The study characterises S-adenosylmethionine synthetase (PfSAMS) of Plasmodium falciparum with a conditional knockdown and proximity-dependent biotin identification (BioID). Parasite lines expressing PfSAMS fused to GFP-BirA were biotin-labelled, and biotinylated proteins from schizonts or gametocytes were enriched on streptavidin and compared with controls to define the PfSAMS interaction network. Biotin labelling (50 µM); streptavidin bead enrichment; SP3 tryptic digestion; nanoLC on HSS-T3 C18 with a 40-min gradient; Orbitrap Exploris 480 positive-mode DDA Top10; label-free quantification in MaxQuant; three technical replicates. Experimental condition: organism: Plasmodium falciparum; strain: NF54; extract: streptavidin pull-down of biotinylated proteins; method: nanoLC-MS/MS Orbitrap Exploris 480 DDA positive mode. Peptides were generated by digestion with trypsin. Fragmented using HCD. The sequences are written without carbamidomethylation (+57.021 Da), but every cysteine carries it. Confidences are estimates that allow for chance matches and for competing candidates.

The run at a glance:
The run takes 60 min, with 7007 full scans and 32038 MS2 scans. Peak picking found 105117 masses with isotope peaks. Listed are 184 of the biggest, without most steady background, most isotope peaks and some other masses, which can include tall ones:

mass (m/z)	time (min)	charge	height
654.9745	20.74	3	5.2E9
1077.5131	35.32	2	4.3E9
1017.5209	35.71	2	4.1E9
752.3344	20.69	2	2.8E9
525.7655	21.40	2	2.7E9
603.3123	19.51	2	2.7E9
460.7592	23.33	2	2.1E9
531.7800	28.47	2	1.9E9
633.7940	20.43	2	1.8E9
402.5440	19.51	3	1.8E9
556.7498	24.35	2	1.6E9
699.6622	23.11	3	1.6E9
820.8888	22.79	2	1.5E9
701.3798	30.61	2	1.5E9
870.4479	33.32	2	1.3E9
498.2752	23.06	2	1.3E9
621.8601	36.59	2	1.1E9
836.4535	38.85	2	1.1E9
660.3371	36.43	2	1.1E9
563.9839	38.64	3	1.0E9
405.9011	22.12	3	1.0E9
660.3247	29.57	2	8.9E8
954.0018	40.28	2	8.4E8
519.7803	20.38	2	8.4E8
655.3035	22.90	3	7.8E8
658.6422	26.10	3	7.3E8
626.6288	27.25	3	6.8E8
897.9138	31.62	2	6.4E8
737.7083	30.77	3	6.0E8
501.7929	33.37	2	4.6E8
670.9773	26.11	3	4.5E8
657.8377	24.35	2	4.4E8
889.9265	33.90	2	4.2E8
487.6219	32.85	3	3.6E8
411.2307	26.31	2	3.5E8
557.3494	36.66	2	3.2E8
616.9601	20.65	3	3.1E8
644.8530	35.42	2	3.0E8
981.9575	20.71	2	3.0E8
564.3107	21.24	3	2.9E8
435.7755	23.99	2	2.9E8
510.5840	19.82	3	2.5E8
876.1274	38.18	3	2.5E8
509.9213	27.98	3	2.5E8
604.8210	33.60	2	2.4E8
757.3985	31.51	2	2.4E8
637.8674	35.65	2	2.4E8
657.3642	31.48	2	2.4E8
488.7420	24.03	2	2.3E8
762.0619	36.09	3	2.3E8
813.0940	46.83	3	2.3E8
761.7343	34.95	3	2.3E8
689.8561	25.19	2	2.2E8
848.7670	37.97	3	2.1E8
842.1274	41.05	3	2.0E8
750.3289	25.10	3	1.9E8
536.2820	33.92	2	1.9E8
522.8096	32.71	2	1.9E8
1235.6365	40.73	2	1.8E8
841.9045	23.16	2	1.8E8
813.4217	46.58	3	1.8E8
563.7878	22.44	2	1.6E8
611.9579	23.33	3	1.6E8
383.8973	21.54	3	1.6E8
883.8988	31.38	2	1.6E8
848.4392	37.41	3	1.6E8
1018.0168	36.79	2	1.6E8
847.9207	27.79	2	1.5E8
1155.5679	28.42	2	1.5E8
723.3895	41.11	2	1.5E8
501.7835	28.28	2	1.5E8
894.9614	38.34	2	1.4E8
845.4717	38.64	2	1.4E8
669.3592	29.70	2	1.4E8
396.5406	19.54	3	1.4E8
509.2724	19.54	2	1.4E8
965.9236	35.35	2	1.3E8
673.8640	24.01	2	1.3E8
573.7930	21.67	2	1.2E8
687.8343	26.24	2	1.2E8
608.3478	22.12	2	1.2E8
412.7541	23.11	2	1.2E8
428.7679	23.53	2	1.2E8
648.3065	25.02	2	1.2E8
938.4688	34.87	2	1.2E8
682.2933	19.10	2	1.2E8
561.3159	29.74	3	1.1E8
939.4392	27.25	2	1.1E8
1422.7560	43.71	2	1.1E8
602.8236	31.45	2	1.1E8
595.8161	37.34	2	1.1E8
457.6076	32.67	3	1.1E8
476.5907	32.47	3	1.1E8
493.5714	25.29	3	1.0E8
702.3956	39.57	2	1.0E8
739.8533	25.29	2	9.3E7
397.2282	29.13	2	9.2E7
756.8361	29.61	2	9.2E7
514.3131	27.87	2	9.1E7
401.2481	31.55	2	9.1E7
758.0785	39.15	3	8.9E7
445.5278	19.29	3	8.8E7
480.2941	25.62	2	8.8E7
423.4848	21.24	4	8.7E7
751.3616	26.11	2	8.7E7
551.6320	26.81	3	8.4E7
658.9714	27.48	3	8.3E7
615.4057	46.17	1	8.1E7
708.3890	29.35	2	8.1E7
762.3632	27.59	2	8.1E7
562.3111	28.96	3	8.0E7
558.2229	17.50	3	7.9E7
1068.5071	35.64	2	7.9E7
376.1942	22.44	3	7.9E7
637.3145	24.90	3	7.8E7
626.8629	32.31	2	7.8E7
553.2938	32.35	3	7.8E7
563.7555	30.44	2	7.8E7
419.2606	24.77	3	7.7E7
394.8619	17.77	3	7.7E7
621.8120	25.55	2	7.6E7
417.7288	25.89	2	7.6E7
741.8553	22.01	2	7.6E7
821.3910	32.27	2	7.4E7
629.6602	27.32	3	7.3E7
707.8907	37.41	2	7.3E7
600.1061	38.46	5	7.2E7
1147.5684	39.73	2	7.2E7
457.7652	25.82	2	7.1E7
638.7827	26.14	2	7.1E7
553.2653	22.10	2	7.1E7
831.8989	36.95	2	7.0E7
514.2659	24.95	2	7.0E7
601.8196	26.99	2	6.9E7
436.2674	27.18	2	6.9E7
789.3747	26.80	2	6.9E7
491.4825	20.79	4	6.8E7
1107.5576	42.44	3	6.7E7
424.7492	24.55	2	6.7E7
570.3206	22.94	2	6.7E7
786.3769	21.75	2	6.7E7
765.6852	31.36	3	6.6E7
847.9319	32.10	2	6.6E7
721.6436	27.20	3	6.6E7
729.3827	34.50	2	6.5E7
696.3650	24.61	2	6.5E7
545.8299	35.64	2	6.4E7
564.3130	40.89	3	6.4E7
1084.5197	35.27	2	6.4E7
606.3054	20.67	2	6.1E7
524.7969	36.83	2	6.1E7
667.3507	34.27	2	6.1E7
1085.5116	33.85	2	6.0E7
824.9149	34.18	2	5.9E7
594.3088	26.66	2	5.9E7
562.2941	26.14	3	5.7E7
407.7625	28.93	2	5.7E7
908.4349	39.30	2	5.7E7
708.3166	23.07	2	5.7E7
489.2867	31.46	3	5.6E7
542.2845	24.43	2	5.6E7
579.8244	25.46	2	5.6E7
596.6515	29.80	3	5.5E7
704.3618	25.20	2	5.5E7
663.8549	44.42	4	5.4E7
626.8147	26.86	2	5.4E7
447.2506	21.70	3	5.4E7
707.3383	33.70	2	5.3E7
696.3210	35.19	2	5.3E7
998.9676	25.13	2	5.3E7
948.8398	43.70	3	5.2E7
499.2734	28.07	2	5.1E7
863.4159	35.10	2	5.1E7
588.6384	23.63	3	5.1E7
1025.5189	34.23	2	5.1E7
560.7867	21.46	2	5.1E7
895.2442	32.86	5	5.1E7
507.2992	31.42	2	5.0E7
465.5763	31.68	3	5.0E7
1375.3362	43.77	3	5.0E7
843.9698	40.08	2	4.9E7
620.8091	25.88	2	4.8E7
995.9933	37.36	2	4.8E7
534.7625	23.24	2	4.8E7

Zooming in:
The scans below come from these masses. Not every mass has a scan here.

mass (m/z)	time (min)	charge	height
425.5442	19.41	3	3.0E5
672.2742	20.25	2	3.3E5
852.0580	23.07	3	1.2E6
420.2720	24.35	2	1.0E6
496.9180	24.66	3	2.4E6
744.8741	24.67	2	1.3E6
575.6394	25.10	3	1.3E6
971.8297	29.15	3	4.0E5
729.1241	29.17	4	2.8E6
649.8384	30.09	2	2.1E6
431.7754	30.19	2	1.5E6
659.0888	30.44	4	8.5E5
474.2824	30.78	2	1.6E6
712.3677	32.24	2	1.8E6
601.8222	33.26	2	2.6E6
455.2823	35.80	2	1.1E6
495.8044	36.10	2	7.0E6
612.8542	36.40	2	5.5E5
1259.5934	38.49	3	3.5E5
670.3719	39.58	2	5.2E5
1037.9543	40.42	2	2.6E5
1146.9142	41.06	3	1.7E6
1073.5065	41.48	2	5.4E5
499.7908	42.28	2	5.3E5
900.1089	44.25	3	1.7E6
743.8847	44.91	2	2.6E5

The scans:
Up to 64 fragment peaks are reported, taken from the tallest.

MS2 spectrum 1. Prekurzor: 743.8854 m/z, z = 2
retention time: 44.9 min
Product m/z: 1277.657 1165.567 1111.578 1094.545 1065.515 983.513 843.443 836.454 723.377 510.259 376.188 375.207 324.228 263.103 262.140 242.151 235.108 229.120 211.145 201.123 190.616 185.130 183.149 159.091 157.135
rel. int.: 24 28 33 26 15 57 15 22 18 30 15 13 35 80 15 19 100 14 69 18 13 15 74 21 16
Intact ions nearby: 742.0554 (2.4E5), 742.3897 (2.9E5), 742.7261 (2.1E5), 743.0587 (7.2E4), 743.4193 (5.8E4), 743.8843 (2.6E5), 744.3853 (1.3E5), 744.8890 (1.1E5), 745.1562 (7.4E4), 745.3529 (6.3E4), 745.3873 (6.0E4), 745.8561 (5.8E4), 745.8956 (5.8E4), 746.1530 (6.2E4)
Ranked matches:
1. DFIQFLNVTFDK - high, 99%
Interpreted peaks: a2 (235.108); b2 (263.103); y8 (983.513); y9 (1111.578); y4 (510.259); y9-NH3 (1094.545); y7 (836.454); IQ internal (242.151); y6 (723.377); VT internal (201.123); y2 (262.140); b3 (376.188); FLN internal (375.207)

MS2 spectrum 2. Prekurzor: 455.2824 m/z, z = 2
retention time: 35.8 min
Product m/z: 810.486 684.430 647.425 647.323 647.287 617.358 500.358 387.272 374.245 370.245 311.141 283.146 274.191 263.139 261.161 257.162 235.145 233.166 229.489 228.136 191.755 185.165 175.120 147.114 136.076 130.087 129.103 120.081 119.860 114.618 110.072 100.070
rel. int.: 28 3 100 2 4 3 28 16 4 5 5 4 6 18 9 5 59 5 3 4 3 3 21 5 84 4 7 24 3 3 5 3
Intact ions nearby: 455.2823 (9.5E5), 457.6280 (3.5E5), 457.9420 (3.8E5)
Ranked matches:
1. VYFLLVR - high, 99%
Interpreted peaks: y5 (647.425); Y immonium (136.076); a2 (235.145); y6 (810.486); y4 (500.358); F immonium (120.081); y1 (175.120); b2 (263.139); y3 (387.272); FL internal (261.161); y2 (274.191); FL-CO internal (233.166); y2-NH3 (257.162); y3-NH3 (370.245); YF internal (311.141); YF-CO internal (283.146); FLL internal (374.245)

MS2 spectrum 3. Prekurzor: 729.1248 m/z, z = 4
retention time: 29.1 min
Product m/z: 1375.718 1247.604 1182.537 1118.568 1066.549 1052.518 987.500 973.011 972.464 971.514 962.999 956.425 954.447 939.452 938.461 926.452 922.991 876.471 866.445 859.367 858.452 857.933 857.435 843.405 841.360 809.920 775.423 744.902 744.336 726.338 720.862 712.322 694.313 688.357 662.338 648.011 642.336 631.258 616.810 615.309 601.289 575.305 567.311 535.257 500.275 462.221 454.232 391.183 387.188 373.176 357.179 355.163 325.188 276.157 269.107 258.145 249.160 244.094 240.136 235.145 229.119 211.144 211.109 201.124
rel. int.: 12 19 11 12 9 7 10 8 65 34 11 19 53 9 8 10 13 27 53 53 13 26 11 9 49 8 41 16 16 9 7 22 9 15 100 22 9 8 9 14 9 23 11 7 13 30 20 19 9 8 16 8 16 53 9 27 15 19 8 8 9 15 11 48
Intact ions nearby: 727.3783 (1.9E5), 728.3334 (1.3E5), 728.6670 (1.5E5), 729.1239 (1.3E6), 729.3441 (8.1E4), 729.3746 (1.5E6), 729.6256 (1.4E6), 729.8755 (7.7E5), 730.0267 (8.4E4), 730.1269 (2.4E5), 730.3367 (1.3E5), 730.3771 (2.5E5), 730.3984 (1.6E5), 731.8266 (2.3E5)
Ranked matches:
1. EVEDKEEIPINELKENQTISLADEK - high, 99%
Interpreted peaks: y6 (662.338); b8 (972.464); b8-H2O (954.447); y2 (276.157); b7 (859.367); y15 2+ (866.445); b7-H2O (841.360); a2 (201.124); y7 (775.423); y17 2+ (971.514); y4 (462.221); y8 (876.471); y2-H2O (258.145); y15-NH3 2+ (857.933); y5 (575.305); y17 3+ (648.011); b6-H2O (712.322); PINE internal (454.232); y11 (1247.604); NE internal (244.094); y3 (391.183); PIN internal (325.188); INE internal (357.179); y13 2+ (744.902); IP internal (211.144); y12 2+ (688.357); y11-H2O 2+ (615.309); y16 2+ (922.991); KEEI internal (500.275); y8-H2O (858.452); y10 (1118.568); y12 (1375.718); b2-H2O (211.109); y15-H2O 2+ (857.435); y17-NH3 2+ (962.999); y9-NH3 (987.500); b5 (601.289); b2 (229.119); KEE internal (387.188); y3-H2O (373.176); b9 2+ (535.257)

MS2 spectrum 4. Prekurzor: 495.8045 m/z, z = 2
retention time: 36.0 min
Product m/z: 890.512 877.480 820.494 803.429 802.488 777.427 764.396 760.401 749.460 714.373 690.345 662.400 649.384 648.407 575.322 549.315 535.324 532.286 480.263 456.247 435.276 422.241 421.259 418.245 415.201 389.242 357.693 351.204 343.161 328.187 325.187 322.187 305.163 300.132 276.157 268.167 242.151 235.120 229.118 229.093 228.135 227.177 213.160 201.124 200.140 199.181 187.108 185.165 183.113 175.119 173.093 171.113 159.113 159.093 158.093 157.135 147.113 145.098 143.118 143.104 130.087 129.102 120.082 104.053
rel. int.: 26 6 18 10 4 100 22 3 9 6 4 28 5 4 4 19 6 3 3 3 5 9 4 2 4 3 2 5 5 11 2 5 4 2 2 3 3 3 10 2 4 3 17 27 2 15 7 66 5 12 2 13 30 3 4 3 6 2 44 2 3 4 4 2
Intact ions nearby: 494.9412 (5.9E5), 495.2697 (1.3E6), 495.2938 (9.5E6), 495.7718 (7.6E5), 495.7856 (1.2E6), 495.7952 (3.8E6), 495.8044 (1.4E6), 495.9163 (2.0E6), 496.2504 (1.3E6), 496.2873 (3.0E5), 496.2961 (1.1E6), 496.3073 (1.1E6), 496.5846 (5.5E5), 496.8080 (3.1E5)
Ranked matches:
1. GIATLIAGFK - high, 99%
Interpreted peaks: a2 (143.118); y8 (820.494); b2 (171.113); y4 (422.241); y7 (749.460); y5 (535.324); y1 (147.113); y3 (351.204); F immonium (120.082); y6 (648.407); y8-H2O (802.488); y1-H2O (129.102); y1-NH3 (130.087); y5 2+ (268.167); b3 (242.151); b4-H2O (325.187)

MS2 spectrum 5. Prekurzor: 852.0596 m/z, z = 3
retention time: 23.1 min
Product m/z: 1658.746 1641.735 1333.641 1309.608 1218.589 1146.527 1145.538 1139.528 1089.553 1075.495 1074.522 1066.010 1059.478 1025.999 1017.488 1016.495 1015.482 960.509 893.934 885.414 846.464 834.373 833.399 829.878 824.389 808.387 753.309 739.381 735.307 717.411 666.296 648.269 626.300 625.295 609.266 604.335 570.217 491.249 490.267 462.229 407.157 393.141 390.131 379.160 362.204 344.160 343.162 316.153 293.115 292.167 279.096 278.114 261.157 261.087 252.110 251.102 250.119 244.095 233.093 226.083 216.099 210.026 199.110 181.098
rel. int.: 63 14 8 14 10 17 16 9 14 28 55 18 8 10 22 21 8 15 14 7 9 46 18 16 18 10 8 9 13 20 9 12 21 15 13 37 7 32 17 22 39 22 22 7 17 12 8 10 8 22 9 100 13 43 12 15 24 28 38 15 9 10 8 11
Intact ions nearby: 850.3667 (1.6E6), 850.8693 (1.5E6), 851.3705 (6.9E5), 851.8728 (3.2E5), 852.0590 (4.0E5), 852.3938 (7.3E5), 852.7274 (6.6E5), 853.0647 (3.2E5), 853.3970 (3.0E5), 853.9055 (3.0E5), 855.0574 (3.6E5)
Ranked matches:
1. YNEPTYKPNNDEENEIIENTK - high, 99%
Interpreted peaks: b2 (278.114); y14 (1658.746); y18 2+ (1074.522); b2-NH3 (261.087); b3 (407.157); y5 (604.335); y4 (491.249); NE internal (244.095); a2 (250.119); YK internal (292.167); b3-NH3 (390.131); y17-NH3 2+ (1017.488); y6 (717.411); y18-NH3 2+ (1066.010); y3 (362.204); PTYK internal (490.267); y14 2+ (829.878); NE-H2O internal (226.083); y8 (960.509); y14-NH3 (1641.735); y9 (1089.553); y15 2+ (893.934); PT-H2O internal (181.098); y17 2+ (1025.999); y10 (1218.589); NT internal (216.099); y7 (846.464); PT internal (199.110); y11 (1333.641); PNNDE internal (570.217); a3 (379.160); y15-NH3 2+ (885.414)

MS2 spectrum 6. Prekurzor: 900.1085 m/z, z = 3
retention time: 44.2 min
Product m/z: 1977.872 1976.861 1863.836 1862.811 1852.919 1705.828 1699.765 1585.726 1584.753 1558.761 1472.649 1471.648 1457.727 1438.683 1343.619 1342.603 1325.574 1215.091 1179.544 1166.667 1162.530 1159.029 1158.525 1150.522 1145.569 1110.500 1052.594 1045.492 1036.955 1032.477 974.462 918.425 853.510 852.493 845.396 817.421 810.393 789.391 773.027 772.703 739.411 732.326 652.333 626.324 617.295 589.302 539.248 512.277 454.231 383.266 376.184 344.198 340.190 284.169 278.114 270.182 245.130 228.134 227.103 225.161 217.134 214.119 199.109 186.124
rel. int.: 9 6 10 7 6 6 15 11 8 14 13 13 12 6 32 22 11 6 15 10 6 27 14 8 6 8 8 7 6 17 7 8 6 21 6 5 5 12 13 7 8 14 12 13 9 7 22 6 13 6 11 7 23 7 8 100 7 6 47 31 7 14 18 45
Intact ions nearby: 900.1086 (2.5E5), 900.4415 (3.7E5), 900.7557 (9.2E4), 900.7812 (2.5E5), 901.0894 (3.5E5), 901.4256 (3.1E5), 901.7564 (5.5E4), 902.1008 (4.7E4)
Ranked matches:
1. GLVLPELNYDLEYFNEHLYNDK - high, 99%
Interpreted peaks: b3 (270.182); y18 2+ iso1 (1159.029); LPE internal (340.190); y4 (539.248); y10 (1342.603); y8 (1032.477); y13 (1699.765); y9 (1179.544); PELNYD internal (732.326); y18 2+ (1158.525); PELN internal (454.231); y11 iso1 (1472.649); y11 (1471.648); y6 (789.391); y5 (652.333); y3 (376.184); y10-NH3 (1325.574); y15 iso1 (1977.872); PELNY internal (617.295); y7 (918.425); y12 (1584.753); y16 2+ (1045.492); y14 (1862.811); y16-NH3 2+ (1036.955); y15 (1976.861); b4 (383.266); y9-NH3 (1162.530)

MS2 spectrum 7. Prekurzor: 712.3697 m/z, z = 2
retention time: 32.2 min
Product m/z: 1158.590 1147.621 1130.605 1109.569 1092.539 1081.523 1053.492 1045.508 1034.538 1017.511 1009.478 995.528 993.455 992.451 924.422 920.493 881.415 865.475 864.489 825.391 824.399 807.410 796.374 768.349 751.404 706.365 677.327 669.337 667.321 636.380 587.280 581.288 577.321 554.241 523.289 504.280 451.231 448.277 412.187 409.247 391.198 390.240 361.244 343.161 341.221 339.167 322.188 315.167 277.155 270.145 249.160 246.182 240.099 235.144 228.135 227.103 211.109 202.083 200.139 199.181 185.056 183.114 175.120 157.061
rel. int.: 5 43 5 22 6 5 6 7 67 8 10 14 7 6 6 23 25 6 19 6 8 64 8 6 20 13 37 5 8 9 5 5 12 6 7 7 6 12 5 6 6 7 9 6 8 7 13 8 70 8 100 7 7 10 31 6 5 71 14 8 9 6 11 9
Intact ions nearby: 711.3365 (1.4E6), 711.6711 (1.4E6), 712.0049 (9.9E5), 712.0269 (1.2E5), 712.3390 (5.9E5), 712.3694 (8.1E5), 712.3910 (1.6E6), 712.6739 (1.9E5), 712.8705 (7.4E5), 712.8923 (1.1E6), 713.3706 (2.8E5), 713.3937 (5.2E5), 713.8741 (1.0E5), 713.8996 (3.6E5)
Ranked matches:
1. SNINMIDLNYVK - high, 99%
Interpreted peaks: b2 (202.083); y9 (1109.569); y6 (751.404); y7 (864.489); y8 (995.528); b2-NH3 (185.056); y5 (636.380); b3 (315.167); y4 (523.289); y2 (246.182); y9-NH3 (1092.539); y3 (409.247); LNY internal (391.198); DLN internal (343.161); b4-NH3 (412.187)
Probable co-eluting peptide: GVMEHLEQQAQGFPEEFR, charge 3, m/z 711.34; its peaks: y1 (175.120); y2 (322.188); y3 (451.231); b5 (554.241); b6 (667.321); y5 (677.327); b7 (796.374); y6 (824.399); y7 (881.415); b8 (924.422); y8 (1009.478)

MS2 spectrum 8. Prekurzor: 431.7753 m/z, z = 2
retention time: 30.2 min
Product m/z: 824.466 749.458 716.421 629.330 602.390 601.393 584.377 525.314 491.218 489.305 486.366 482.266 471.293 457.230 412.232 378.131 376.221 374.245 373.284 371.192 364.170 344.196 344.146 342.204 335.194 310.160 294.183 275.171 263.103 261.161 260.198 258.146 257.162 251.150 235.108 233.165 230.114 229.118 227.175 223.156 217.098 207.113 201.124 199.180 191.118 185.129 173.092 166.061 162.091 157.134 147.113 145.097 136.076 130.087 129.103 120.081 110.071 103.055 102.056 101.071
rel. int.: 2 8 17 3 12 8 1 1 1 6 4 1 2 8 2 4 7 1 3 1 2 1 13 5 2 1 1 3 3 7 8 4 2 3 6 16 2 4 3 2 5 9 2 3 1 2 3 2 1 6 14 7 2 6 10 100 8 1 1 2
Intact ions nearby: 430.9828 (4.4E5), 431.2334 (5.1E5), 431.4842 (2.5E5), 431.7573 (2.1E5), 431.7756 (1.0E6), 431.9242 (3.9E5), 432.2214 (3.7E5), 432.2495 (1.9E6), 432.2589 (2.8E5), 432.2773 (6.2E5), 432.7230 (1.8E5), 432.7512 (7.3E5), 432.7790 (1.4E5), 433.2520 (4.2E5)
Ranked matches:
1. IFLLTQK - high, 99%
Interpreted peaks: F immonium (120.081); a2 (233.165); y1 (147.113); y5 (602.390); y1-H2O (129.103); y6 (749.458); b2 (261.161); y3 (376.221); y1-NH3 (130.087); y4 (489.305); y2-NH3 (258.146); y2 (275.171); LL internal (227.175); LL-CO internal (199.180); TQ internal (230.114); y2-H2O (257.162); Q immonium (101.071); y4-H2O (471.293); b3 (374.245); y5-H2O (584.377)
Probable co-eluting peptide: FDDLLIK, charge 2, m/z 432.25; its peaks: y2 (260.198); b2 (263.103); y3 (373.284); b3 (378.131); y4 (486.366); b4 (491.218); y5 (601.393); y6 (716.421)

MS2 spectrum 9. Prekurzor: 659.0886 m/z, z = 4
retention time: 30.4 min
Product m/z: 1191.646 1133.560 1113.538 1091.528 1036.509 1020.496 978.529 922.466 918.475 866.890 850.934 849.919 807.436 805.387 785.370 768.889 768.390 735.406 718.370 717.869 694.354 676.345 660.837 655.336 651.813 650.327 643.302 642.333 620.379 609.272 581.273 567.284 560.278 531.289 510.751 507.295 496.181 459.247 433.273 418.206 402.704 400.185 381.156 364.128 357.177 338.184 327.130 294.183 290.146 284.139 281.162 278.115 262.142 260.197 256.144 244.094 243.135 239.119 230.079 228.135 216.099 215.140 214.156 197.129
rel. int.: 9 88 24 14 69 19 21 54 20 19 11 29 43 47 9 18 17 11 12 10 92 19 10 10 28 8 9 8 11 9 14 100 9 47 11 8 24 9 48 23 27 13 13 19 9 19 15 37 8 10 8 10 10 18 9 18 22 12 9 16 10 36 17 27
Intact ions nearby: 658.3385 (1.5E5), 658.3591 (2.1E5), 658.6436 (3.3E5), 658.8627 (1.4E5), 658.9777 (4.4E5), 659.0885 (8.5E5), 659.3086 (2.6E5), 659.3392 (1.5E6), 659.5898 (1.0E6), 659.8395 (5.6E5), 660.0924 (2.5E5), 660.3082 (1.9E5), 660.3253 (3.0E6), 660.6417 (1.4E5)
Ranked matches:
1. QLSIHNELYTNENVDKDINVFK - high, 99%
Interpreted peaks: b7-NH3 (805.387); y2 (294.183); y14 2+ (849.919); b7-H2O 2+ (402.704); y3 2+ (197.129); y8 (978.529); b8-NH3 (918.475); b6-H2O 2+ (338.184); b6-NH3 (676.345); y13 2+ iso1 (768.889); y13 2+ (768.390); a2 (214.156); HNE internal (381.156); y6-NH3 (718.370); y6 (735.406); y5 (620.379); y11 2+ (660.837); y12 2+ (717.869); y10 (1191.646); b8-H2O 2+ (459.247); NEL internal (357.177); b5-H2O 2+ (281.162); y4 (507.295)

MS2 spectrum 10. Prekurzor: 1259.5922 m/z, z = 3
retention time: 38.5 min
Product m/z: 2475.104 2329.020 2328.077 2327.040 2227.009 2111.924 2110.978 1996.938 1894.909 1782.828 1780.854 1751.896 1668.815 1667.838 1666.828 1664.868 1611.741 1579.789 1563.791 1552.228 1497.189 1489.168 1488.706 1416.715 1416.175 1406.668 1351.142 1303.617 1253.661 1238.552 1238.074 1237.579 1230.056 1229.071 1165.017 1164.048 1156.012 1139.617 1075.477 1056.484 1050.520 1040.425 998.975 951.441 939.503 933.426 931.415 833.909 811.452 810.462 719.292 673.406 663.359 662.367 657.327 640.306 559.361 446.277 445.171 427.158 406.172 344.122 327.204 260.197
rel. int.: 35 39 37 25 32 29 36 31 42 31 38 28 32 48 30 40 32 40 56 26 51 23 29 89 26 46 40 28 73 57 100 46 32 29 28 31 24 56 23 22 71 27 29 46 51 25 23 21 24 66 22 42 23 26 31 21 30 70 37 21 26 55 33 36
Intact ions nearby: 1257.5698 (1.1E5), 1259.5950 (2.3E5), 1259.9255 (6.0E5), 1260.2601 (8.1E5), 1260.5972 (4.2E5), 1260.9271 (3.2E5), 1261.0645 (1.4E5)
Ranked matches:
1. VINNDTQYQNIFTDDTNNSYYNSLEHNLWIK - high, 99%
Interpreted peaks: y20 2+ iso1 (1238.074); y11 (1416.715); y10 (1253.661); y3 (446.277); y6 (810.462); y9 (1139.617); NND internal (344.122); y7 (939.503); y13 iso1 (1667.838); y23-NH3 2+ (1406.668); y20 2+ (1237.579); y5 (673.406); y15 (1894.909); y22 2+ (1351.142); y12 (1579.789); y14 (1780.854); NNDT internal (445.171); y17 (2110.978); y2 (260.197); b3 (327.204); y19 2+ (1164.048); b6 (657.327); y29 2+ (1782.828); y13 (1666.828); y4 (559.361); y20-NH3 2+ (1229.071); b11 (1303.617); y25-NH3 2+ (1552.228); YQN internal (406.172); y19 (2327.040); b8-NH3 (931.415); b6-NH3 (640.306); y13 2+ (833.909)

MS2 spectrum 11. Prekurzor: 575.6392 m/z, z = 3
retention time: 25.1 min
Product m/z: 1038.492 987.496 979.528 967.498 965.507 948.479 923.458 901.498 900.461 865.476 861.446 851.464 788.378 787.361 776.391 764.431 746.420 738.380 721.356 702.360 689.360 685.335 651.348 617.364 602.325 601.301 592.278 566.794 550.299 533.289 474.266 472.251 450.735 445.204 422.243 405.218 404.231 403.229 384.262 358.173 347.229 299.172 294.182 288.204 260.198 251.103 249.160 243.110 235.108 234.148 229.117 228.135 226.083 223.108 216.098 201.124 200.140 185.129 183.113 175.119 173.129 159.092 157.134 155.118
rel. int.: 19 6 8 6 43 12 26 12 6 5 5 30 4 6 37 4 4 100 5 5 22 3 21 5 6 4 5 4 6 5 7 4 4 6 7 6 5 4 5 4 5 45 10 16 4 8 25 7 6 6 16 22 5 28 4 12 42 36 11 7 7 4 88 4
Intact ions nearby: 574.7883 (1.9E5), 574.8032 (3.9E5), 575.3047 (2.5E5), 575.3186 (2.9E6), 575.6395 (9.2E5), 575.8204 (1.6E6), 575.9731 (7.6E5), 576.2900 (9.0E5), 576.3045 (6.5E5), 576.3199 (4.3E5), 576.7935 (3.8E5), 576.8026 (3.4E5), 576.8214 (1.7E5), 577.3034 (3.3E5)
Ranked matches:
1. YINQNINTFDLNKK - medium, 65%
2. other - very low, 35%
Interpreted peaks: a2 (249.160); y8 (979.528); y5 (617.364); y7 (865.476); y6 (764.431); y6-H2O (746.420)

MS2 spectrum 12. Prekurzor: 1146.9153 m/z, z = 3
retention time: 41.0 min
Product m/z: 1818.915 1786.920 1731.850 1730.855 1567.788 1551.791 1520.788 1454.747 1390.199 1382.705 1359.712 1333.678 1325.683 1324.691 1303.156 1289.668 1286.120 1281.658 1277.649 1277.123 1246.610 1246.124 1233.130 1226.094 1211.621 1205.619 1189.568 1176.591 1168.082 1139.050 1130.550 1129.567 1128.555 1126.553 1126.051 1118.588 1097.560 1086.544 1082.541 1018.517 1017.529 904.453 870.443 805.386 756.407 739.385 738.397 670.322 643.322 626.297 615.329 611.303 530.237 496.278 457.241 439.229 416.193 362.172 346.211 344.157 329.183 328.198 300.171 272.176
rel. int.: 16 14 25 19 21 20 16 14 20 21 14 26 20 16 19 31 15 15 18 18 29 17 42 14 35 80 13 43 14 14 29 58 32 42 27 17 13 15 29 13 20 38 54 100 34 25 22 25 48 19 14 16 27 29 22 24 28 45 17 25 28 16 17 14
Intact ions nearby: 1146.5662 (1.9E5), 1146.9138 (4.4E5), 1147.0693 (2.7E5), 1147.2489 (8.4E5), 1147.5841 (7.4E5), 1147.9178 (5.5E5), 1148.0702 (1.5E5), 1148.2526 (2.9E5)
Ranked matches: unidentified

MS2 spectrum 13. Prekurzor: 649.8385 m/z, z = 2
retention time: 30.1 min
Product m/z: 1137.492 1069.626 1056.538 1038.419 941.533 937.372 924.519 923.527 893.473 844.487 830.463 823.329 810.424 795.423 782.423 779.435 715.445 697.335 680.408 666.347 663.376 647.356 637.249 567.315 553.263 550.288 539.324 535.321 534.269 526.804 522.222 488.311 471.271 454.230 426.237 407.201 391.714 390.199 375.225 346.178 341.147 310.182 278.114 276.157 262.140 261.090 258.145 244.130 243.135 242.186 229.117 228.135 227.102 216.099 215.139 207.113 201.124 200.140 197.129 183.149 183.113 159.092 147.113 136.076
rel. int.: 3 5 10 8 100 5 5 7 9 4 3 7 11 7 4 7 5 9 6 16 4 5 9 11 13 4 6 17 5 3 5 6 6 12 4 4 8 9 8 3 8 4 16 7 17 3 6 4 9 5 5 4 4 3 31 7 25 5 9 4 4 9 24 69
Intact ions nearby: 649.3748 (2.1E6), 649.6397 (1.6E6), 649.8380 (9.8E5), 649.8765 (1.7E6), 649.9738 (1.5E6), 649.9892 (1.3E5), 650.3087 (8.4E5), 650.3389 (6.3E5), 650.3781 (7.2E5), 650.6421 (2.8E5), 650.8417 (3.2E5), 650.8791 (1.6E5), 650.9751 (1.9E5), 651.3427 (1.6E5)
Ranked matches:
1. EIYNILYNEK - high, 99%
Interpreted peaks: Y immonium (136.076); a2 (215.139); y1 (147.113); y5 (666.347); y4 (553.263); y8 (1056.538); b2 (243.135); y3 (390.199); y7 (893.473); y6 (779.435); y2 (276.157); y2-H2O (258.145)
Probable co-eluting peptide: DLKPENILLDK, charge 2, m/z 649.37; its peaks: b2 (229.117); y2 (262.140); y3 (375.225); y4 (488.311); b8 (923.527); y8 (941.533); y9 (1069.626)

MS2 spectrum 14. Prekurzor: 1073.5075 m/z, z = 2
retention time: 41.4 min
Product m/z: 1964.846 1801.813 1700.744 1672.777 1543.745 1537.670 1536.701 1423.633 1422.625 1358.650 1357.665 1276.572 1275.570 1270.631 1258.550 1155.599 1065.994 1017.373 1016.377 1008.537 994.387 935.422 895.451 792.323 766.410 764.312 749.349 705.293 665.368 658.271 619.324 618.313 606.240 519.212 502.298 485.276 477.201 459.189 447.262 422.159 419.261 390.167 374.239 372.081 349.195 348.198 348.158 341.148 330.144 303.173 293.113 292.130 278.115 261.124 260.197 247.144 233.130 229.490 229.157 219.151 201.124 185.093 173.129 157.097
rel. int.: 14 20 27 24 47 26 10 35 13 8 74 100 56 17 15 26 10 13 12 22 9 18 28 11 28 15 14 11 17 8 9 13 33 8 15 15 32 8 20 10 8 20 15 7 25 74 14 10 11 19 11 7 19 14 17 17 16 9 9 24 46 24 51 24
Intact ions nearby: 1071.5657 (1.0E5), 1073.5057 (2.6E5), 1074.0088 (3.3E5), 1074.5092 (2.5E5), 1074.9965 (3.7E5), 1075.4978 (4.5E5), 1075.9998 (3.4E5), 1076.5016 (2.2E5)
Ranked matches:
1. SIFVYNFPNEWMENDIK - high, 99%
Interpreted peaks: b3 (348.198); y10 (1275.570); a2 (173.129); b2 (201.124); b4 (447.262); y7 (935.422); y2 (260.197); y10-NH3 (1258.550); y6 (749.349); y11 (1422.625); y5 (618.313); PNE internal (341.148); y12 (1536.701); PNEWM internal (658.271)

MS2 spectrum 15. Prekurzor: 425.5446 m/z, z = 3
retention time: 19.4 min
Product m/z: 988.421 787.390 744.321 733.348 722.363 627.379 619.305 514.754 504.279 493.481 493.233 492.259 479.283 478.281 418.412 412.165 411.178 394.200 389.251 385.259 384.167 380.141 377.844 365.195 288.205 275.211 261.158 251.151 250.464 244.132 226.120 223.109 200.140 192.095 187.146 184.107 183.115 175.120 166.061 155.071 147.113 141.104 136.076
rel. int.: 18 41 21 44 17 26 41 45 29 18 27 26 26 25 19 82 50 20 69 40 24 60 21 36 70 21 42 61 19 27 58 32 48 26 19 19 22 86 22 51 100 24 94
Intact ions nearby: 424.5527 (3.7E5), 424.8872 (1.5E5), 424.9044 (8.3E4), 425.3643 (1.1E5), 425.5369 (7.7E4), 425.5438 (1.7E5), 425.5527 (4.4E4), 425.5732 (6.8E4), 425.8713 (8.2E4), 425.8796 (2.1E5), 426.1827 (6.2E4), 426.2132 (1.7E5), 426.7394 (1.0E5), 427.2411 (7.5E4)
Ranked matches:
1. QYHINDDTLR - high, 99%
Interpreted peaks: Y immonium (136.076); y1 (175.120); b3-NH3 (412.165); y2 (288.205); y3 (389.251); b3-H2O (411.178); y6 (733.348); y5 (619.305); HIN internal (365.195); y4 (504.279); y4-NH3 2+ (244.132)

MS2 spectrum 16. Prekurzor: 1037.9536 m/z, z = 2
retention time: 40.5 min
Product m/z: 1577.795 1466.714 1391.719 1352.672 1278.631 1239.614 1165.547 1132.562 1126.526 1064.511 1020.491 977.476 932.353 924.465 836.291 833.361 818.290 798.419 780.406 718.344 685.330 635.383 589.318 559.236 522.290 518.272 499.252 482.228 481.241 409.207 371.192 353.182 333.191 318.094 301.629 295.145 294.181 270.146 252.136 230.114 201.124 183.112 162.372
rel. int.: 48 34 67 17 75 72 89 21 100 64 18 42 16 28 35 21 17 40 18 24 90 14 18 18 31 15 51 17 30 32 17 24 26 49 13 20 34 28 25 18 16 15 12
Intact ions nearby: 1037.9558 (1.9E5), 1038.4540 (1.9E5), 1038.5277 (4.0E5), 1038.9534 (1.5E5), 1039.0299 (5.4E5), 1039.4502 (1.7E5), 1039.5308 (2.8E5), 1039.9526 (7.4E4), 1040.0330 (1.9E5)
Ranked matches:
1. SDDMCNLISDSSDILDFK - high, 99%
Interpreted peaks: y10 (1126.526); y11 (1239.614); b3 (318.094); b7 (836.291); y2 (294.181); y13 (1466.714); y3 (409.207); y4 (522.290); y8 (924.465); y12 (1352.672); b7-H2O (818.290); b8-NH3 (932.353); y5 (635.383)

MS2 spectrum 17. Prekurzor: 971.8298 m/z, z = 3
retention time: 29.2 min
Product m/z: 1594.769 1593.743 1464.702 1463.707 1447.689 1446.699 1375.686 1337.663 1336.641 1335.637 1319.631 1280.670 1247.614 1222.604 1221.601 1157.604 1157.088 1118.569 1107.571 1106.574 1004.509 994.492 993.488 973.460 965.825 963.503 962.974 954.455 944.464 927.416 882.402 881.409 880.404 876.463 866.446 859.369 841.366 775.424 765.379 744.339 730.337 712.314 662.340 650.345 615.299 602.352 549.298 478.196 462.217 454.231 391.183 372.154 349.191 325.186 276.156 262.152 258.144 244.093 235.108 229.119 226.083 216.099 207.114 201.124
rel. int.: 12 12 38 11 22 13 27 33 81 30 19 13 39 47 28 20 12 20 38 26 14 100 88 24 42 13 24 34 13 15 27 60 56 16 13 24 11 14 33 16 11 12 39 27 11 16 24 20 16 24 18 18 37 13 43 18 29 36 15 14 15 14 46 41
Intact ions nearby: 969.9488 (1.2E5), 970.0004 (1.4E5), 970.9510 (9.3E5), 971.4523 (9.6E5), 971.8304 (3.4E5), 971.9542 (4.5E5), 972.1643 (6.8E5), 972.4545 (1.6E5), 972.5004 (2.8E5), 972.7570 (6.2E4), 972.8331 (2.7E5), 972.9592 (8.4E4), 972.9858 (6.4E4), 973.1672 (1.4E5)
The same neutral mass as scan 3, at another charge and at about the same time. Shared peaks include that scan's y3, y4, y6, y7, y8, y10, y11 and y15 2+.
Ranked matches:
1. EVEDKEEIPINELKENQTISLADEK - high, 99%
Interpreted peaks: y2 (276.156); precursor-H2O 3+ (965.825); a2 (201.124); y6 (662.340); y11 (1247.614); b8-H2O (954.455); y2-H2O (258.144); y12 (1375.686); b7 (859.369); PINE internal (454.231); y10 (1118.569); ENQ internal (372.154); y3 (391.183); y8 (876.463); y4 (462.217); b2 (229.119); y9 (1004.509); y7 (775.424); PIN internal (325.186); y15 2+ (866.446); b6-H2O (712.314); y20 2+ (1157.088); b7-H2O (841.366); y11-H2O 2+ (615.299); b6 (730.337)
Probable co-eluting peptide: SFNEQNDILDDTSLSSR, charge 2, m/z 970.95; its peaks: b2 (235.108); y2 (262.152); b4 (478.196); y5 (549.298); y6 (650.345); y7 (765.379); y8 (880.404); y9 (993.488); y10 (1106.574); y11 (1221.601); y12 (1335.637); y13 (1463.707)

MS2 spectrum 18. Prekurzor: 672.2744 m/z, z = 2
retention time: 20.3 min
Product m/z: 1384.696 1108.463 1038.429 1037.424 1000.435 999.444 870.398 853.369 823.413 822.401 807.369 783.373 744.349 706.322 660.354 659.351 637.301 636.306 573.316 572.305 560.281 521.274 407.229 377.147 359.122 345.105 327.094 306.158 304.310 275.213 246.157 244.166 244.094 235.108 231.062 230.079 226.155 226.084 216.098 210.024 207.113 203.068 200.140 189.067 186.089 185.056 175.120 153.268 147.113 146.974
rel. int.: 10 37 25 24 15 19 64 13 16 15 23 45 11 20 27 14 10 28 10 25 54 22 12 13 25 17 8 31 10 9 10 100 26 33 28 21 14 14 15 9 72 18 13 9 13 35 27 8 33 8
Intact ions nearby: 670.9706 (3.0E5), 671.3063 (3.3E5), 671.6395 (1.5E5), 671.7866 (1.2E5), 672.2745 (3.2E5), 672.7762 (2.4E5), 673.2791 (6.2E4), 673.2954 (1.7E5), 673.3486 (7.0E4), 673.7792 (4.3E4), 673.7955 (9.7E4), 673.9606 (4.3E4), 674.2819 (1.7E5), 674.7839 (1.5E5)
Ranked matches:
1. DDNESFDNYPK - high, 99%
Interpreted peaks: y2 (244.166); y7 (870.398); y6 (783.373); y1 (147.113); b2 (231.062); y5 (636.306); DNE internal (359.122); y4 (521.274); y8 (999.444); a2 (203.068); b3 (345.105); y2-H2O (226.155); y7-NH3 (853.369); FDN internal (377.147); y3 (407.229); b3-H2O (327.094)
Probable co-eluting peptide: AYADDTGVEDMR, charge 2, m/z 671.79; its peaks: y1 (175.120); b2 (235.108); y2 (306.158); y6 (706.322); y7 (807.369); y9 (1037.424); y10 (1108.463)

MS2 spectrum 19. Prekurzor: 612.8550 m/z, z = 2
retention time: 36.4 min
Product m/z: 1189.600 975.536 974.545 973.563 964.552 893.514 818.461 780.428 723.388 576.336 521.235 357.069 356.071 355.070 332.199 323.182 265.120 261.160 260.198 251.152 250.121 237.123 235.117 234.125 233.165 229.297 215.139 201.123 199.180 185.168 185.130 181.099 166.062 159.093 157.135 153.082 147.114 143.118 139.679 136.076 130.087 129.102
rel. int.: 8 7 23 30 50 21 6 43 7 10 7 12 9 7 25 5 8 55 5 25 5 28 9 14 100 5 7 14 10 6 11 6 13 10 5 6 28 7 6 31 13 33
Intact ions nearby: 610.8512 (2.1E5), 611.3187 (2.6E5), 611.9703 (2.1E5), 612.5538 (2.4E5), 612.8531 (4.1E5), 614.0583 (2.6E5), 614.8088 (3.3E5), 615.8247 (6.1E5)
Ranked matches:
1. FIALGFSTGALK - high, 99%
Interpreted peaks: a2 (233.165); b2 (261.160); y10 (964.552); y8 (780.428); y1-H2O (129.102); y1 (147.114); b3 (332.199); y9 (893.514); y1-NH3 (130.087); IA internal (185.130); y6 (576.336); y2 (260.198); IA-CO internal (157.135)

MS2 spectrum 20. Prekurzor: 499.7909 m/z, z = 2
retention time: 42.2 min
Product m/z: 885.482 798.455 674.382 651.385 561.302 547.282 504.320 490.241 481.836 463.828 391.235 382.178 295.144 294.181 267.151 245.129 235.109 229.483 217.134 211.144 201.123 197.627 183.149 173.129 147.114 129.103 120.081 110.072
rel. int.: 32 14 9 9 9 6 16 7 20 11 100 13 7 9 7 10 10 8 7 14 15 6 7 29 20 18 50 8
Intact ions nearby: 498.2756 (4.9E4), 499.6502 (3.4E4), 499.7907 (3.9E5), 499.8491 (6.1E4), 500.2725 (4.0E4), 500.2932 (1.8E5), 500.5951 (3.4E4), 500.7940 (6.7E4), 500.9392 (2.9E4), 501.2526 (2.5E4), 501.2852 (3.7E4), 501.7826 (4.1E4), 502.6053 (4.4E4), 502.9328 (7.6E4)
Ranked matches:
1. ISFFLPFK - high, 99%
Interpreted peaks: y3 (391.235); F immonium (120.081); y7 (885.482); a2 (173.129); y1 (147.114); y1-H2O (129.103); y4 (504.320); b2 (201.123); y6 (798.455); LP internal (211.144); SFF internal (382.178); SF internal (235.109); PF internal (245.129); y2 (294.181); y5 (651.385); FF-CO internal (267.151); LP-CO internal (183.149); PF-CO internal (217.134); FF internal (295.144)

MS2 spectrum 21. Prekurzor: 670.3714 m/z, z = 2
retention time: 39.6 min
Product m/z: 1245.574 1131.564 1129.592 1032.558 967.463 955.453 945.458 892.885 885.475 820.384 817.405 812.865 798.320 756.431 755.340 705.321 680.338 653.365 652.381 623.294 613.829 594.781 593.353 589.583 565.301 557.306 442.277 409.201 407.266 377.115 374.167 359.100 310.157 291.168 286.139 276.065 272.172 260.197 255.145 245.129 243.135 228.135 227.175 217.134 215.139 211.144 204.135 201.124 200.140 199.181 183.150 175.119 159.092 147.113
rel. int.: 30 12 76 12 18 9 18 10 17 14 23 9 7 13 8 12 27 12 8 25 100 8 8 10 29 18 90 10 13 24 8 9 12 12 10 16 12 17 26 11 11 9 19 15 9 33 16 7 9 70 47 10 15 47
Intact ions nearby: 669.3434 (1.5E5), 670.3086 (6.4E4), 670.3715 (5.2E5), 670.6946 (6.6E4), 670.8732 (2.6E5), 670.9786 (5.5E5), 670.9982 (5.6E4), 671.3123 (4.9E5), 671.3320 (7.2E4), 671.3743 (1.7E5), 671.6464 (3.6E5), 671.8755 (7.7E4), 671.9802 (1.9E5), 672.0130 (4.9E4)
Ranked matches:
1. IPPFEYSVFLK - high, 99%
Interpreted peaks: y10 2+ (613.829); y9 (1129.592); y1 (147.113); a2 (183.150); b2 (211.144); y9 2+ (565.301); y7 (885.475); y2 (260.197); y3 (407.266); y6 (756.431)
Probable co-eluting peptide: IICDTYGGWGAHGGGAFSGK, charge 3, m/z 670.98; its peaks: y2 (204.135); b2 (227.175); y3 (291.168); y8 (680.338); y11 (945.458); y14 (1245.574)

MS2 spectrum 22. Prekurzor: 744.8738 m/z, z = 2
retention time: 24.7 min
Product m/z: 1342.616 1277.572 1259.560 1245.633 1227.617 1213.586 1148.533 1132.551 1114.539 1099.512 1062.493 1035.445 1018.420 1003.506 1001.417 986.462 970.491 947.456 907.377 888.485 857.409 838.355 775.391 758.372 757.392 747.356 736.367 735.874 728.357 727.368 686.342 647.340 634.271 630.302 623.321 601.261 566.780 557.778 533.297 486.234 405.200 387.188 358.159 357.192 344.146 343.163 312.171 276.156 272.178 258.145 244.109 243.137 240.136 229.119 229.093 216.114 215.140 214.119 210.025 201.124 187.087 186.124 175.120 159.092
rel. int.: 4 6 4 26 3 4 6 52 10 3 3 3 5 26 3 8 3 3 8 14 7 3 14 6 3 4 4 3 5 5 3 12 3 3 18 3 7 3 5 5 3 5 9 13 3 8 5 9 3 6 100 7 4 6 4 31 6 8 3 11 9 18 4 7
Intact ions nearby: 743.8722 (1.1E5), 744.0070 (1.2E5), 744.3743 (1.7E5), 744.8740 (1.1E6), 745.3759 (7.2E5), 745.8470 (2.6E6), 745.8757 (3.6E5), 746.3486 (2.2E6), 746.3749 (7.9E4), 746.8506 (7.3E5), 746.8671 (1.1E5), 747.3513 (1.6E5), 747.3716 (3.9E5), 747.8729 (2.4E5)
Ranked matches:
1. GWIEDIQNKEEK - high, 99%
Interpreted peaks: b2 (244.109); y9 (1132.551); a2 (216.114); y10 (1245.633); y8 (1003.506); y10 2+ (623.321); y6 (775.391); y7 (888.485); b3 (357.192); y5 (647.340); DI-CO internal (201.124); y9-H2O (1114.539); IED internal (358.159); y2 (276.156); y9 2+ (566.780); W immonium (159.092); DI internal (229.119); y2-H2O (258.145); y6-NH3 (758.372); y3-H2O (387.188); b4 (486.234); y4 (533.297); b10 (1213.586); precursor-NH3 2+ (736.367); b11 (1342.616); b5 (601.261); y6-H2O (757.392); y3 (405.200); y9-H2O 2+ (557.778); precursor-H2O 2+ (735.874); y5-NH3 (630.302); y10-H2O (1227.617)

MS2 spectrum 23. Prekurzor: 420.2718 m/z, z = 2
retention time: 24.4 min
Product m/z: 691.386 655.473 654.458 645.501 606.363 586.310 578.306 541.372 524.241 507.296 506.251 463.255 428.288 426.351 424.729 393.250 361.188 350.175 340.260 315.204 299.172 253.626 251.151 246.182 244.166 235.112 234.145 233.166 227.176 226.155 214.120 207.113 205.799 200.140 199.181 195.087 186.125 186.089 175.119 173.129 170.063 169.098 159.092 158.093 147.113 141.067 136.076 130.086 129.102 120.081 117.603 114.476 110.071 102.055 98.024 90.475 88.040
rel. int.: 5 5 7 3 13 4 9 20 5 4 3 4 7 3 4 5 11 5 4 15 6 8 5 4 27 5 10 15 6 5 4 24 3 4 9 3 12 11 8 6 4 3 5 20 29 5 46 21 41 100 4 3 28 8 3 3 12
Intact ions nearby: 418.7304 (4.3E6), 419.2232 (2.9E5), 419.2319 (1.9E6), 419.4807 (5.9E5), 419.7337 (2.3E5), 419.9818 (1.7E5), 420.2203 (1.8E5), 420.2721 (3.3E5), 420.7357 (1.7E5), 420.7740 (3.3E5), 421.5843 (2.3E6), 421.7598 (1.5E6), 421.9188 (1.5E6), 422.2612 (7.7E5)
Ranked matches:
1. NAIIIAPK - high, 99%
Interpreted peaks: y1-H2O (129.102); y1 (147.113); y2 (244.166); y1-NH3 (130.086); y5 (541.372); a2 (158.093); y3 (315.204); b2 (186.089); y6 (654.458); y4 (428.288); b3 (299.172); y2-H2O (226.155); III internal (340.260)

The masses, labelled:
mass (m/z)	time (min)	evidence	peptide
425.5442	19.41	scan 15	QYHINDDTLR
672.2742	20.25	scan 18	DDNESFDNYPK
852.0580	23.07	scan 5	YNEPTYKPNNDEENEIIENTK
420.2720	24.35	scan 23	NAIIIAPK
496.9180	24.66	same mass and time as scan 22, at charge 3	GWIEDIQNKEEK
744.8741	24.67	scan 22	GWIEDIQNKEEK
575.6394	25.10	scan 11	YINQNINTFDLNKK (uncertain)
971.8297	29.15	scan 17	EVEDKEEIPINELKENQTISLADEK
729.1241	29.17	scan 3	EVEDKEEIPINELKENQTISLADEK
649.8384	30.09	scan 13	EIYNILYNEK
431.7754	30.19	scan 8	IFLLTQK
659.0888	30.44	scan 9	QLSIHNELYTNENVDKDINVFK
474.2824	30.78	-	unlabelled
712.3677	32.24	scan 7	SNINMIDLNYVK
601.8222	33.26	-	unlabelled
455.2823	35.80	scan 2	VYFLLVR
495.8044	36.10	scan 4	GIATLIAGFK
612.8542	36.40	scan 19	FIALGFSTGALK
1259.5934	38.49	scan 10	VINNDTQYQNIFTDDTNNSYYNSLEHNLWIK
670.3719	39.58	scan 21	IPPFEYSVFLK
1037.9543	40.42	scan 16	SDDMCNLISDSSDILDFK
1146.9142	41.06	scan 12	unlabelled
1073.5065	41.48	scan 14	SIFVYNFPNEWMENDIK
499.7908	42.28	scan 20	ISFFLPFK
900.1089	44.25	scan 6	GLVLPELNYDLEYFNEHLYNDK
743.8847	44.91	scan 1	DFIQFLNVTFDK